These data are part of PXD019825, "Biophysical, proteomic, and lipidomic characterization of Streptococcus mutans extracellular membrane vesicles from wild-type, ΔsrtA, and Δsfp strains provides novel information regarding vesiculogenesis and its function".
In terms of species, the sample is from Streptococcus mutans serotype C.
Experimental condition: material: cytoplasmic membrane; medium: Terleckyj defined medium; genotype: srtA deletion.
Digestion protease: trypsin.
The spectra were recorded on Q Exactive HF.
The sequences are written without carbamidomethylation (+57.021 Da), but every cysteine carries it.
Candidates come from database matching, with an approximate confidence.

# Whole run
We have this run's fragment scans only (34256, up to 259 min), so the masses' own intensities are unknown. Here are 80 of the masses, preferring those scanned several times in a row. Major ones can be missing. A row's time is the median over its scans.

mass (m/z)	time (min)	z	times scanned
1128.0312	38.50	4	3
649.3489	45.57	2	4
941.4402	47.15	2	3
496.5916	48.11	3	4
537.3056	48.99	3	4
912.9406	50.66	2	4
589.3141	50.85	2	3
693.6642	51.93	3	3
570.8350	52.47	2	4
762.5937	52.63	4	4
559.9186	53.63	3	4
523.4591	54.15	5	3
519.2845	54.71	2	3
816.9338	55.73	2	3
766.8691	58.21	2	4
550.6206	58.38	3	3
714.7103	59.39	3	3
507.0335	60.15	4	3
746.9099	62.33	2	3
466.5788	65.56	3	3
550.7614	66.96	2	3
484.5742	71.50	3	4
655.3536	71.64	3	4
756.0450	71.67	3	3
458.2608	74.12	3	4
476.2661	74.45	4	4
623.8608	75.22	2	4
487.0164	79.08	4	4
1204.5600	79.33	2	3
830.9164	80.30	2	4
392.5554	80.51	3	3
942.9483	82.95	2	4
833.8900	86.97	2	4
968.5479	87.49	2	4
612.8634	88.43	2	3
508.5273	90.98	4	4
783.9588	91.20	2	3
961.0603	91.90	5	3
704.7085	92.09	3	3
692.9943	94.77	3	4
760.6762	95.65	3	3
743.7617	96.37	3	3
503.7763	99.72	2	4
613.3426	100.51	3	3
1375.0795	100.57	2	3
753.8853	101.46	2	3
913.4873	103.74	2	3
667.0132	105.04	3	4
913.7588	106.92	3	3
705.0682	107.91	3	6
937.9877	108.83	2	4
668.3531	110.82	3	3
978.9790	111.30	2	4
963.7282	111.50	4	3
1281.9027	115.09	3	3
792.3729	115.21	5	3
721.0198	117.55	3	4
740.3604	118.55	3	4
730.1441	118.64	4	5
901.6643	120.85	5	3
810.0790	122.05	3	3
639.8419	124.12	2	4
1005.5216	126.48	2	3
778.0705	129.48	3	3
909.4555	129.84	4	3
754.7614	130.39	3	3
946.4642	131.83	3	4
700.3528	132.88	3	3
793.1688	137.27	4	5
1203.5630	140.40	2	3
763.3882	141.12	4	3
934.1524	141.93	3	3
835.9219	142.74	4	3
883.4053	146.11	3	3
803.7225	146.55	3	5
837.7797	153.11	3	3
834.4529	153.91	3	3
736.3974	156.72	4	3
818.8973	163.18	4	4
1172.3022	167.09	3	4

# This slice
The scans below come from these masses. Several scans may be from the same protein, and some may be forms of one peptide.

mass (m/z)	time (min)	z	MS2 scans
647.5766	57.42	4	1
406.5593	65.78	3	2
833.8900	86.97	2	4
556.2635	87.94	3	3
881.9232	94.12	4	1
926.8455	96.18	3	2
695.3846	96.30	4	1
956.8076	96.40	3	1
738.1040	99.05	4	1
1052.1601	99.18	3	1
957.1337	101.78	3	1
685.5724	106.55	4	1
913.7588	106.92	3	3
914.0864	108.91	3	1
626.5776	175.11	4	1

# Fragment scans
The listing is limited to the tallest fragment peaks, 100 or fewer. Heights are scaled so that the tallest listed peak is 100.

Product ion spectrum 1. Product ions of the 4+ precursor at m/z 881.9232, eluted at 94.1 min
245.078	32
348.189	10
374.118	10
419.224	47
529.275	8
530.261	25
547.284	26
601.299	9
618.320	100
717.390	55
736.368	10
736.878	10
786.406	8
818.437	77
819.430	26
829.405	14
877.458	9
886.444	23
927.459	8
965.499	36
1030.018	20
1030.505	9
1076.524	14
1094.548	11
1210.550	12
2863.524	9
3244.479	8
Best candidate: VDRETGKVTNEIEWLTADEEDEFTVAQANSK
Probability correct: 90%
Source protein: DNA-directed RNA polymerase subunit beta (rpoB, Q8DS46)
Assigned peaks:
618.320  y6
818.437  y8
717.390  y7
419.224  y4
965.499  y9
245.078  int(DE)
547.284  y5
530.261  y5-NH3
1076.524  y10-H2O
829.405  b14++
1094.548  y10
348.189  y3
374.118  int(DEE)
736.368  b13++
601.299  b5
927.459  b16-H2O++
786.406  b7
529.275  y5-H2O

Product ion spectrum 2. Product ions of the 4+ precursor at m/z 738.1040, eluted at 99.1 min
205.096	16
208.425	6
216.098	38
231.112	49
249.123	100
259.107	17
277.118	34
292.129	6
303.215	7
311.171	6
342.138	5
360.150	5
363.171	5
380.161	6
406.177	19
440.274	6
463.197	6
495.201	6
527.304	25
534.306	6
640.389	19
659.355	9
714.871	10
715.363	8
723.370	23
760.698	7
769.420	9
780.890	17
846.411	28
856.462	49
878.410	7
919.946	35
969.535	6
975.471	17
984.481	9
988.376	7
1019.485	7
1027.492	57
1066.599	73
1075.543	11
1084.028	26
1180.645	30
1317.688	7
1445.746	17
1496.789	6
Best candidate: EFFGSSQLSQFMDQHNPLSELSHKR
Probability correct: 99%
Source protein: DNA-directed RNA polymerase subunit beta (rpoB, Q8DS46)
Assigned peaks:
249.123  a2
1066.599  y9
1027.492  y17++
856.462  y7
216.098  int(SQ)
919.946  y15++
277.118  b2
1180.645  y10
846.411  y14++
1084.028  y18++
527.304  y4
723.370  y12++
406.177  b3-H2O
640.389  y5
780.890  y13++
975.471  y16-NH3++
259.107  b2-H2O
1445.746  y12
205.096  int(FG)
1075.543  y18-NH3++
714.871  y12-NH3++
769.420  y6
659.355  y11++
303.215  y2
1317.688  y11
878.410  b8-H2O
969.535  y8
463.197  b4-H2O
440.274  y3
292.129  int(FGS)
360.150  int(GSSQ)

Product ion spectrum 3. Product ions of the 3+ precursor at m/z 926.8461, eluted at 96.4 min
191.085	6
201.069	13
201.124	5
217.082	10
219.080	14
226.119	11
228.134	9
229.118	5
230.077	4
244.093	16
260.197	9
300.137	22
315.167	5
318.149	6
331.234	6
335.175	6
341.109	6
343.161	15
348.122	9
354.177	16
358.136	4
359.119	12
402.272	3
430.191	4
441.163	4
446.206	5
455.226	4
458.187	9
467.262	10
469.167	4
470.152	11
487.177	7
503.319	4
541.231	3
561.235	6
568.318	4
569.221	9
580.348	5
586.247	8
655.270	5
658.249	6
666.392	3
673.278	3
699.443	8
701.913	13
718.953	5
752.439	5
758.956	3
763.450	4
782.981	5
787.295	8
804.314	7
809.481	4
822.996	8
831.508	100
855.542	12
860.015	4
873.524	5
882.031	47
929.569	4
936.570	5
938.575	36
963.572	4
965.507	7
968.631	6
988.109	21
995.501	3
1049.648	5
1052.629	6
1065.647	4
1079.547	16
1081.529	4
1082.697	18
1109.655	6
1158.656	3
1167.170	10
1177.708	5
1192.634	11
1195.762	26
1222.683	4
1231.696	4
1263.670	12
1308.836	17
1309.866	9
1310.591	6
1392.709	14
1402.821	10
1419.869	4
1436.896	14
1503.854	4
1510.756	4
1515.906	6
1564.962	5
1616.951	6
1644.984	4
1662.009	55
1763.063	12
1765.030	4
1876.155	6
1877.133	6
Best candidate: MSVQDNEVLTPQQIINIRPVTAAIK
Probability correct: 99%
Source protein: DNA-directed RNA polymerase subunit beta (rpoB, Q8DS46)
Assigned peaks:
831.508  y15++
1662.009  y15
882.031  y16++
938.575  y17++
1195.762  y11
300.137  b3-H2O
988.109  y18++
1308.836  y12
354.177  int(PQQ)
244.093  int(QD)
343.161  int(VQD)
1436.896  y13
219.080  b2
201.069  b2-H2O
855.542  y8
359.119  int(DNE)
1763.063  y16
226.119  int(PQ)
1167.170  y21++
467.262  int(PQQI)
228.134  int(VQ)
458.187  int(DNEV)
260.197  y2
699.443  y7
822.996  y15-NH3++
787.295  b7-NH3
487.177  int(QDNE)
804.314  b7
318.149  b3
1052.629  y19++
658.249  b6-NH3
561.235  b5
191.085  a2
968.631  y9
1109.655  y20++
331.234  y3
1876.155  y17
341.109  int(DNE-H2O)
229.118  int(EV)
1564.962  y14
580.348  int(PQQII)
782.981  y14++
718.953  y13++
315.167  int(SVQ)
873.524  y16-NH3++
201.124  int(VT)
446.206  b4
1222.683  y22-NH3++
1644.984  y15-NH3
455.226  int(TPQQ)
430.191  int(SVQD)
230.077  int(DN)
929.569  y17-H2O++
358.136  int(QDN)
503.319  y5
1065.647  y10-NH3
1419.869  y13-NH3
1158.656  y21-NH3++
402.272  y4

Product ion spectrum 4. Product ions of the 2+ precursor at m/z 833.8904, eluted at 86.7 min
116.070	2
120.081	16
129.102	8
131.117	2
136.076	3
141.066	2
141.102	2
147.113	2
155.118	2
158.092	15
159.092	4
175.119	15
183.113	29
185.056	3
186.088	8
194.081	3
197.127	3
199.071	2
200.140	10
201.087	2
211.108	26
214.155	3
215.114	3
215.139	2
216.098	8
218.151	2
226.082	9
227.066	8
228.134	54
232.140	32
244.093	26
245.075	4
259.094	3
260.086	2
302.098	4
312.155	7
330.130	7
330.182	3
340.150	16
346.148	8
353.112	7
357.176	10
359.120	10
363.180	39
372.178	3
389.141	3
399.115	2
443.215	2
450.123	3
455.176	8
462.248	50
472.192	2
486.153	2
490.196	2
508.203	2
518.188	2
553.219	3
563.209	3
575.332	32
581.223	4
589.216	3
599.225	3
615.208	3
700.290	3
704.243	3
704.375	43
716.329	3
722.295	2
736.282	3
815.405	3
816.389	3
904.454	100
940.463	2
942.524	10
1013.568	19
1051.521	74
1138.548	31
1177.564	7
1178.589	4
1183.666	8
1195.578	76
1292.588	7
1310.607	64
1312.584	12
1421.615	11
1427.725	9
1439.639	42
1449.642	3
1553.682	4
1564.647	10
Best candidate: LNEDGSFAEEIVMGR
Probability correct: 99%
Source protein: DNA-directed RNA polymerase subunit beta (rpoB, Q8DS46)
Assigned peaks:
904.454  y8
1195.578  y11
1051.521  y9
1310.607  y12
228.134  b2
462.248  y4
704.375  y6
1439.639  y13
363.180  y3
575.332  y5
232.140  y2
1138.548  y10
244.093  int(NE)
211.108  b2-NH3
120.081  imm F
340.150  b3-NH3
175.119  y1
158.092  y1-NH3
200.140  a2
359.120  int(NED)
357.176  b3
226.082  int(NE-H2O)
216.098  int(NE-CO)
455.176  b4-NH3
227.066  int(ED-H2O)
1292.588  y12-H2O
330.130  int(AEE)
1177.564  y11-H2O
1553.682  y14
245.075  int(ED)
302.098  int(EDG)
215.114  y2-NH3
599.225  b6-NH3
816.389  y7-NH3
372.178  int(EEI)
259.094  int(EE)
815.405  y7-H2O
443.215  int(AEEI)
260.086  int(DGS)
201.087  int(AE)

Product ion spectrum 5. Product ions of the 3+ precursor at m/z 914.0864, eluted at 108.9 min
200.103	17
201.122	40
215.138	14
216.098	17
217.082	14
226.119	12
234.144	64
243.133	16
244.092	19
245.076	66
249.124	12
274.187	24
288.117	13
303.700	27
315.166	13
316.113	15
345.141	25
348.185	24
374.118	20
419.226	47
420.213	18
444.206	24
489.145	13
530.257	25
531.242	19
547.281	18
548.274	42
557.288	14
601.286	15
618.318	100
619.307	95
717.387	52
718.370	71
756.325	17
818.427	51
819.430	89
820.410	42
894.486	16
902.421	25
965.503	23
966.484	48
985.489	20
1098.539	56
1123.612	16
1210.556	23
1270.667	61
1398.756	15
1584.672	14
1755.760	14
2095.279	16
Best candidate: VTNEIEWLTADEEDEFTVAQ[+0.9840]ANSK
Probability correct: 40%
Also possible: VTNEIEWLTADEEDEFTVAQAN[+0.9840]SK (10%)
Source protein: DNA-directed RNA polymerase subunit beta (rpoB, Q8DS46), if the peptide is right
Assigned peaks, assuming the first:
619.307  y6
819.430  y8
718.370  y7
245.076  int(DE)
234.144  y2
966.484  y9
419.226  y4
548.274  y5
201.122  b2
345.141  int(TNE)
530.257  y5-H2O
444.206  b4
348.185  y3
1210.556  y11
374.118  int(DEE)
985.489  b8
244.092  int(NE)
531.242  y5-NH3
216.098  int(TN)
243.133  int(EI)
316.113  int(ADE)
601.286  y6-H2O
557.288  b5
1755.760  y16
217.082  int(DE-CO)
215.138  int(LT)
288.117  int(TAD)
489.145  int(DEED)
315.166  b3
249.124  int(FT)

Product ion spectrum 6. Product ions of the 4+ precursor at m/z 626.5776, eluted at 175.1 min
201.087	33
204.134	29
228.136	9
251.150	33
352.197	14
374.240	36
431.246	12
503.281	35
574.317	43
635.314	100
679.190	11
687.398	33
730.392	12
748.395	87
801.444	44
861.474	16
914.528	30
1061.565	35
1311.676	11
Best candidate: HLTPADILAEMSYFLNLAEGLGK
Probability correct: 99%
Source protein: DNA-directed RNA polymerase subunit beta (rpoB, Q8DS46)
Assigned peaks:
635.314  b6
748.395  b7
801.444  y8
574.317  y6
374.240  y4
1061.565  b10
503.281  y5
251.150  b2
201.087  int(AE)
687.398  y7
914.528  y9
204.134  y2
861.474  b8
352.197  b3
730.392  b7-H2O
431.246  b8++
228.136  int(LN)

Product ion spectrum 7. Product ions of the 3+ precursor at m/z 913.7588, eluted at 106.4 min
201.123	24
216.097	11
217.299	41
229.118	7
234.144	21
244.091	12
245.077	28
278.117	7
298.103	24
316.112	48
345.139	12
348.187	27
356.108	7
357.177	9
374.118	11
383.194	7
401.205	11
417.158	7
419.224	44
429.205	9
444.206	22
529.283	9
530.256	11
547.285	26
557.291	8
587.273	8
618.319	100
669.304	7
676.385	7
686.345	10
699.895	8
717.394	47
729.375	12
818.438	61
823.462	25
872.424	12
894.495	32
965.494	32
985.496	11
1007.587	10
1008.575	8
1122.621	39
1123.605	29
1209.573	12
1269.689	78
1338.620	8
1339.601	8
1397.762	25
Against scan 1, the neutral mass is about 785.41 Da lighter. Recurring here: that scan's y3, y4, y5, y6, y7, y8 and y9.
Best candidate: VTNEIEWLTADEEDEFTVAQANSK
Probability correct: 99%
Source protein: DNA-directed RNA polymerase subunit beta (rpoB, Q8DS46)
Assigned peaks:
618.319  y6
818.438  y8
316.112  int(ADE)
717.394  y7
419.224  y4
965.494  y9
245.077  int(DE)
348.187  y3
547.285  y5
201.123  b2
298.103  int(ADE-H2O)
444.206  b4
234.144  y2
345.139  int(TNE)
1209.573  y11
872.424  b7
244.091  int(NE)
985.496  b8
374.118  int(DEE)
401.205  y8-NH3++
216.097  int(TN)
530.256  y5-NH3
686.345  b6
357.177  int(NEI)
1338.620  y12
557.291  b5
417.158  int(TADE)
669.304  b6-NH3
356.108  int(DEE-H2O)

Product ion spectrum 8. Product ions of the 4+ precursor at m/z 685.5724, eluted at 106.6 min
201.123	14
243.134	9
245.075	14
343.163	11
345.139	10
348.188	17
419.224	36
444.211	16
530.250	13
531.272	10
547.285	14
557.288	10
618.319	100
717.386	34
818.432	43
Same neutral mass as scan 7, at another charge and at about the same time. Recurring here: scan 7's b4, b5, y3, y4, y5, y6, y7 and y8.
Best candidate: VTNEIEWLTADEEDEFTVAQANSK
Probability correct: 90%
Source protein: DNA-directed RNA polymerase subunit beta (rpoB, Q8DS46)
Assigned peaks:
618.319  y6
818.432  y8
419.224  y4
717.386  y7
348.188  y3
444.211  b4
245.075  int(DE)
201.123  b2
547.285  y5
530.250  y5-NH3
345.139  int(TNE)
557.288  b5
243.134  int(EI)

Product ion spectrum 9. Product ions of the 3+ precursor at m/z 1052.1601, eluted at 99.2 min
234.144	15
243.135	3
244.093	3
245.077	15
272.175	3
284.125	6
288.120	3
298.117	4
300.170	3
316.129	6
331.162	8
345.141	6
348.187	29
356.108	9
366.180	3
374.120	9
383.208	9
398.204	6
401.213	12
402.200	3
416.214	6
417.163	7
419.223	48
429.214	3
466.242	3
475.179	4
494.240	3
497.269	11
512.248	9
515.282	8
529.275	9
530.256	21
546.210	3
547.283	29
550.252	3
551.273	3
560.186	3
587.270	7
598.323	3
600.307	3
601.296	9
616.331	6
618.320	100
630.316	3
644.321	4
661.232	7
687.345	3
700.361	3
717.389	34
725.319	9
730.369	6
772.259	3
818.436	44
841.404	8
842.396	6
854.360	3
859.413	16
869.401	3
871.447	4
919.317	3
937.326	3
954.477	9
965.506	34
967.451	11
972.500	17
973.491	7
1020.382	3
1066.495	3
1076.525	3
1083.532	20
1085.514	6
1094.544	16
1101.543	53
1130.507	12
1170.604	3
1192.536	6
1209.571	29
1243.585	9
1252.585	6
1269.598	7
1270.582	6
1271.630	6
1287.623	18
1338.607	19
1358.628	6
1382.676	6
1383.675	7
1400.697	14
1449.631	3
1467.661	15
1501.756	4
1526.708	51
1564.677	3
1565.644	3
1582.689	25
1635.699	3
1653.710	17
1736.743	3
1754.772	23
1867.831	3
Relative to scan 1, the neutral mass is about 370.21 Da lighter. Recurring here: scan 1's y3, y4, y5, y6, y7, y8, y9 and y10. Shifted by that mass, divided by the ion's charge: that scan's b13++ to 551.273 (b10++ here).
Best candidate: ETGKVTNEIEWLTADEEDEFTVAQANSK
Probability correct: 99%
Source protein: DNA-directed RNA polymerase subunit beta (rpoB, Q8DS46)
Assigned peaks:
618.320  y6
1101.543  b10
419.223  y4
818.436  y8
717.389  y7
965.506  y9
547.283  y5
348.187  y3
1209.571  y11
1582.689  y14
1754.772  y16
530.256  y5-NH3
1083.532  b10-H2O
1338.607  y12
1287.623  b11
1653.710  y15
972.500  b9
859.413  b8
1094.544  y10
234.144  y2
1467.661  y13
1400.697  b12
401.213  y4-H2O
497.269  b5-H2O
374.120  int(DEE)
954.477  b9-H2O
601.296  y6-NH3
529.275  y5-H2O
356.108  int(DEE-H2O)
725.319  y13-H2O++
515.282  b5
331.162  y3-NH3
841.404  b8-H2O
1383.675  b12-NH3
1269.598  b11-H2O
417.163  int(TADE)
1270.582  b11-NH3
1382.676  b12-H2O
730.369  b7
1192.536  y11-NH3
345.141  int(TNE)
316.129  int(EW)
616.331  b6
398.204  b4-H2O
842.396  b8-NH3
416.214  b4
1501.756  b13
644.321  b11++
298.117  int(EW-H2O)
1449.631  y13-H2O
300.170  int(WL)
1565.644  y14-NH3
243.135  int(EI)
598.323  b6-H2O
288.120  b3
429.214  int(IEW)
1076.525  y10-H2O
1867.831  y17
551.273  b10++
272.175  int(WL-CO)
244.093  int(NE)
600.307  y6-H2O
1736.743  y16-H2O
1635.699  y15-H2O
1564.677  y14-H2O
402.200  y4-NH3
700.361  y7-NH3
Another precursor seems to contribute: EDLGYPADLYLEGSDQYR (2+), giving b2 245.077, y3 466.242, y7 854.360, y8 967.451, y9 1130.507, y11 1358.628, y13 1526.708

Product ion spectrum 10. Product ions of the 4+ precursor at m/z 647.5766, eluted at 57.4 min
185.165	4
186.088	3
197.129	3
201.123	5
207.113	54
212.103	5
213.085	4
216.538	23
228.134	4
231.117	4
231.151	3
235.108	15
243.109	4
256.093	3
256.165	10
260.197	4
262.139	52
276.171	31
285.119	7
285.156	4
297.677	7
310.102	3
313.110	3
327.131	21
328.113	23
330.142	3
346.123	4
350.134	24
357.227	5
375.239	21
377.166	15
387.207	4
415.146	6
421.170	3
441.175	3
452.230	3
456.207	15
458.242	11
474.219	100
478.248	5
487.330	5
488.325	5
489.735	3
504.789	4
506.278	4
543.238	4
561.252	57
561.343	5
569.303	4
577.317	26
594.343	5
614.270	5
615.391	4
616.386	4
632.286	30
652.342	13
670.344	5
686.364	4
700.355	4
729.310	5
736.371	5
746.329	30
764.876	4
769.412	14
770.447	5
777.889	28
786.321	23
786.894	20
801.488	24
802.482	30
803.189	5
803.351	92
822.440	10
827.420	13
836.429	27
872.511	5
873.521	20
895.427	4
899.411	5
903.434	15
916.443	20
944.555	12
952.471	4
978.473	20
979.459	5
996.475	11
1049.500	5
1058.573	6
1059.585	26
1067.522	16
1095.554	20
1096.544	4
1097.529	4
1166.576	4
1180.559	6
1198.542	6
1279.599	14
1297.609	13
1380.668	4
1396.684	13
Best candidate: FKVMAPNDPDRTVTVIGNASPDDK
Probability correct: 99%
Source protein: DNA-directed RNA polymerase subunit beta (rpoB, Q8DS46)
Assigned peaks:
474.219  y4
803.351  y8
561.252  y5
262.139  y2
276.171  b2
632.286  y6
746.329  y7
777.889  b14-H2O++
836.429  b15++
577.317  b5
328.113  int(DPD)
786.321  y8-NH3
375.239  b3
327.131  int(PND)
786.894  b14++
916.443  y9
903.434  b8
456.207  y4-H2O
377.166  y3
827.420  b15-H2O++
415.146  int(SPDD)
729.310  y7-NH3
736.371  b13++
212.103  int(PN)
899.411  y9-NH3
201.123  int(TV)
357.227  b3-H2O
614.270  y6-H2O
506.278  b4
213.085  int(DP)
543.238  y5-H2O
231.117  int(VM)
569.303  int(PDRTV)
285.156  int(IGN)
243.109  int(GNA)
330.142  int(GNAS)
186.088  int(NA)

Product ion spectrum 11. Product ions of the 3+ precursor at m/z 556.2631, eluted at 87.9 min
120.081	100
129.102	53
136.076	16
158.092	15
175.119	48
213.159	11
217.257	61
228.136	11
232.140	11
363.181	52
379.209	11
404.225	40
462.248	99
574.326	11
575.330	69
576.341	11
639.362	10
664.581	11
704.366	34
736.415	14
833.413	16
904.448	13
The same neutral mass as scan 4, in a different charge state. Recurring here: that scan's b2, y1, y2, y3, y4, y5, y6 and y8.
Best candidate: LNEDGSFAEEIVMGR
Probability correct: 99%
Source protein: DNA-directed RNA polymerase subunit beta (rpoB, Q8DS46)
Assigned peaks:
120.081  imm F
462.248  y4
575.330  y5
363.181  y3
175.119  y1
704.366  y6
833.413  y7
158.092  y1-NH3
904.448  y8
213.159  int(IV)
228.136  b2
232.140  y2

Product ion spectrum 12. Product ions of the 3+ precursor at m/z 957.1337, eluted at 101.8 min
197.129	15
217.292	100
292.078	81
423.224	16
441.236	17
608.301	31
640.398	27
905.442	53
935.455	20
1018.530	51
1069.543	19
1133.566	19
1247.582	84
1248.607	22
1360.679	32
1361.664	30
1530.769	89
Best candidate: MCPIETPEGPNIGLINN[+0.9840]LSSYGHLNK
Probability correct: 80%
Also possible: MCPIETPEGPNIGLIN[+0.9840]NLSSYGHLNK (5%)
Source protein: DNA-directed RNA polymerase subunit beta (rpoB, Q8DS46)
Assigned peaks, assuming the first:
1530.769  y14
1247.582  y11
292.078  b2
905.442  y8
1018.530  y9
1360.679  y12
608.301  int(PEGPNI)
1069.543  y20++
1133.566  y10
441.236  int(PIET)

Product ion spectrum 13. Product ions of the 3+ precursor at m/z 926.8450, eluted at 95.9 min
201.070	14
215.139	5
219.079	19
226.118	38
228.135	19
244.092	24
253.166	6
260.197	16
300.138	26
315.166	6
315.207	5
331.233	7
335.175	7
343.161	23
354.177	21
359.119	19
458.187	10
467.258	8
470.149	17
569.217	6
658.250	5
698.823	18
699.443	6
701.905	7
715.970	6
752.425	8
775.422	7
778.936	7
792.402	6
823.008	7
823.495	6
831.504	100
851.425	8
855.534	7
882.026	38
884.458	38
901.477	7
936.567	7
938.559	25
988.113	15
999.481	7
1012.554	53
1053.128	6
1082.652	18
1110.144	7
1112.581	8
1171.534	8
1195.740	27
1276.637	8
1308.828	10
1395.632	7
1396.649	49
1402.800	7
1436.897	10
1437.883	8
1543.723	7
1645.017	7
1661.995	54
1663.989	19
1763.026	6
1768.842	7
The same precursor as scan 3. Shared peaks include that scan's y12, y13, y15, y15++, y16, y16++, y17++ and y18++.
Best candidate: MSVQDNEVLTPQQIINIRPVTAAIK
Probability correct: 99%
Source protein: DNA-directed RNA polymerase subunit beta (rpoB, Q8DS46)
Assigned peaks:
831.504  y15++
1661.995  y15
882.026  y16++
226.118  int(PQ)
1195.740  y11
300.138  b3-H2O
938.559  y17++
244.092  int(QD)
343.161  int(VQD)
354.177  int(PQQ)
359.119  int(DNE)
228.135  int(VQ)
219.079  b2
1082.652  y10
260.197  y2
988.113  y18++
201.070  b2-H2O
1308.828  y12
458.187  int(DNEV)
1436.897  y13
467.258  int(PQQI)
331.233  y3
823.008  y15-NH3++
855.534  y8
1763.026  y16
315.166  int(SVQ)
699.443  y7
658.250  b6-NH3
215.139  int(LT)

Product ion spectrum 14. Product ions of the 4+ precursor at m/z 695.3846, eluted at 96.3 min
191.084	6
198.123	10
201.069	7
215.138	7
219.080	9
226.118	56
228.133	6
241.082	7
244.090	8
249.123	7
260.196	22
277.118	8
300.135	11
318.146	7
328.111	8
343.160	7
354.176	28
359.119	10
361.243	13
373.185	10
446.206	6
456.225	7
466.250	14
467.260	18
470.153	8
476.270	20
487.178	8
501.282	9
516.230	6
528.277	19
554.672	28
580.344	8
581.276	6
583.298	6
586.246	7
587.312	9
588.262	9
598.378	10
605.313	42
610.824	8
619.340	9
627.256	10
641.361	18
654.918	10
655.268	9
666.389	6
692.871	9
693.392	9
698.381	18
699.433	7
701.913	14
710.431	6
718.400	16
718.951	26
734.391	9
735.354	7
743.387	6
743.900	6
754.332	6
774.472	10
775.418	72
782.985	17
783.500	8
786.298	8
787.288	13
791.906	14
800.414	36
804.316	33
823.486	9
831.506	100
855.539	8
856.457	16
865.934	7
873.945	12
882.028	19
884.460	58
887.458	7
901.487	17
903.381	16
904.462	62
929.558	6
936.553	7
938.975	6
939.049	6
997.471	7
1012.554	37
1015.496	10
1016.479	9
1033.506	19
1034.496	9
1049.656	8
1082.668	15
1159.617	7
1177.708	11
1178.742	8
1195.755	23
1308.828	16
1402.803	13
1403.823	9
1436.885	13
Same neutral mass as scan 13, at another charge and at about the same time. Shared peaks include that scan's y7, y8, y10, y11, y12, y13, y15++ and y16++.
Best candidate: MSVQDNEVLTPQQIINIRPVTAAIK
Probability correct: 99%
Source protein: DNA-directed RNA polymerase subunit beta (rpoB, Q8DS46)
Assigned peaks:
831.506  y15++
804.316  b7
354.176  int(PQQ)
554.672  y15+++
718.951  y13++
1195.755  y11
260.196  y2
882.028  y16++
467.260  int(PQQI)
782.985  y14++
1308.828  y12
903.381  b8
1082.668  y10
787.288  b7-NH3
1436.885  y13
300.135  b3-H2O
598.378  y11++
774.472  y14-NH3++
359.119  int(DNE)
654.918  y12++
219.080  b2
1016.479  b9
855.539  y8
580.344  int(PQQII)
786.298  b7-H2O
487.178  int(QDNE)
1178.742  y11-NH3
343.160  int(VQD)
318.146  b3
201.069  b2-H2O
699.433  y7
929.558  y17-H2O++
710.431  y13-NH3++
446.206  b4
191.084  a2
Another precursor seems to contribute: LREELGWKPQFTNFEEGLEDTIK (4+), giving y3 361.243, y4 476.270, b4 528.277, y5 605.313, b5 641.361, b6 698.381, y6 718.400, y7 775.418, b7 884.460, y8 904.462, b8 1012.554, y9 1033.506

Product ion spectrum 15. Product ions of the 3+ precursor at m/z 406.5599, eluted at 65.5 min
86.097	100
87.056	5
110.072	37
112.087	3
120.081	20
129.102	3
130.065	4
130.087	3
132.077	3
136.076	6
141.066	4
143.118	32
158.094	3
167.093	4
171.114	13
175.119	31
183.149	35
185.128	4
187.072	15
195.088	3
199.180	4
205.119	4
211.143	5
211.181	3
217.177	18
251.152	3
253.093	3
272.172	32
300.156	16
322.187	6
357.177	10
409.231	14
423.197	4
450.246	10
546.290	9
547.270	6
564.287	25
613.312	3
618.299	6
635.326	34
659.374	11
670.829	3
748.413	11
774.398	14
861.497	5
Best candidate: AVGELLANQFR
Probability correct: 99%
Source protein: DNA-directed RNA polymerase subunit beta (rpoB, Q8DS46)
Assigned peaks:
86.097  imm L/I
635.326  y5
143.118  a2
175.119  y1
564.287  y4
120.081  imm F
300.156  int(GEL)
187.072  int(GE)
171.114  b2
748.413  y6
450.246  y3
357.177  b4
618.299  y5-NH3
322.187  y2
87.056  imm N
861.497  y7
185.128  int(LA)
158.094  y1-NH3
112.087  imm R-NH3

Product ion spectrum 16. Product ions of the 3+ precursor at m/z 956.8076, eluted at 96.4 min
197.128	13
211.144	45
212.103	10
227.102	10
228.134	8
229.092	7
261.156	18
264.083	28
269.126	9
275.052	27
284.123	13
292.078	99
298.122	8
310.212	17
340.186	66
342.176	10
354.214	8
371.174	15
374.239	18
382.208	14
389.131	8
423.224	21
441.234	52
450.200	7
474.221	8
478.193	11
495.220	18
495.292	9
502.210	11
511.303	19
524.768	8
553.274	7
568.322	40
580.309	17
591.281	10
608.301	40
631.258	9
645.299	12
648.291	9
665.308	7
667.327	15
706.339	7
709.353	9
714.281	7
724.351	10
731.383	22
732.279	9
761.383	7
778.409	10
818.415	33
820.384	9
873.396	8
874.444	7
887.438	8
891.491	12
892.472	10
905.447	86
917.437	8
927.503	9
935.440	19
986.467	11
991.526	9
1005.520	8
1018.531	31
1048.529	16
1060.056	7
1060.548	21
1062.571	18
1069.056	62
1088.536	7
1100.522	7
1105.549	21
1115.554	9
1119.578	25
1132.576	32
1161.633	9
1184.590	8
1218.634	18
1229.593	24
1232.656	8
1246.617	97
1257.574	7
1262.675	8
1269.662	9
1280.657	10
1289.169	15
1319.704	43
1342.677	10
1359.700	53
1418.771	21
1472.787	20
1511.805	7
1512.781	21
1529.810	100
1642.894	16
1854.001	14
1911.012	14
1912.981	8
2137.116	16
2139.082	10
Best candidate: MCPIETPEGPNIGLINNLSSYGHLNK
Probability correct: 99%
Source protein: DNA-directed RNA polymerase subunit beta (rpoB, Q8DS46)
Assigned peaks:
1529.810  y14
292.078  b2
1246.617  y11
905.447  y8
340.186  int(PIE)
1069.056  y20++
1359.700  y12
441.234  int(PIET)
211.144  int(PI)
568.322  y5
608.301  int(PEGPNI)
818.415  y7
1132.576  y10
1018.531  y9
264.083  a2
1119.578  y21++
1229.593  y11-NH3
731.383  y6
1512.781  y14-NH3
1060.548  y20-NH3++
1472.787  y13
511.303  y4
374.239  y3
261.156  y2
495.220  int(PEGPN)
2137.116  y20
1642.894  y15
1289.169  y24++
371.174  int(CPI)
667.327  int(PIETPE)
1854.001  y17
382.208  int(GPNI)
1911.012  y18
284.123  int(PEG)
502.210  b4
342.176  int(INN)
227.102  int(PE)
1342.677  y12-NH3
212.103  int(PN)
1280.657  y24-NH3++
927.503  y17++
269.126  int(GPN)
631.258  b5
495.292  int(PNIGL)
1115.554  y10-NH3
389.131  b3
887.438  y8-H2O
474.221  a4
228.134  int(NI)
229.092  int(NN)
1060.056  y20-H2O++
1511.805  y14-H2O

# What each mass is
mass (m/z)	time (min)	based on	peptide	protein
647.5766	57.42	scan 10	FKVMAPNDPDRTVTVIGNASPDDK	rpoB
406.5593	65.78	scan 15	AVGELLANQFR	rpoB
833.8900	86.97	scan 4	LNEDGSFAEEIVMGR	rpoB
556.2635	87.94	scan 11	LNEDGSFAEEIVMGR	rpoB
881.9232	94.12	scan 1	VDRETGKVTNEIEWLTADEEDEFTVAQANSK	rpoB
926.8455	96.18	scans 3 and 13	MSVQDNEVLTPQQIINIRPVTAAIK	rpoB
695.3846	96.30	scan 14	MSVQDNEVLTPQQIINIRPVTAAIK	rpoB
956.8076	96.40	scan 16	MCPIETPEGPNIGLINNLSSYGHLNK	rpoB
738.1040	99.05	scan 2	EFFGSSQLSQFMDQHNPLSELSHKR	rpoB
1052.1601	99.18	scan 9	ETGKVTNEIEWLTADEEDEFTVAQANSK	rpoB
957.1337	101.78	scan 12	MCPIETPEGPNIGLINN[+0.9840]LSSYGHLNK (site uncertain)	rpoB
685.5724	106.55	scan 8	VTNEIEWLTADEEDEFTVAQANSK	rpoB
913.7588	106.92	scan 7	VTNEIEWLTADEEDEFTVAQANSK	rpoB
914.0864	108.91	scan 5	VTNEIEWLTADEEDEFTVAQ[+0.9840]ANSK (only a guess)	rpoB, if the peptide is right
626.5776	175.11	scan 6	HLTPADILAEMSYFLNLAEGLGK	rpoB

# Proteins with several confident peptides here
- Scans 1, 2, 3, 4, 6, 7, 8, 9, 10, 11, 12, 13, 14, 15 and 16: 10 peptides of DNA-directed RNA polymerase subunit beta (rpoB, Q8DS46). These scans cover residues 353-376, 379-401, 415-425, 439-488, 518-543 and 554-599 of its 1187 residues. Scan 5 may belong here too.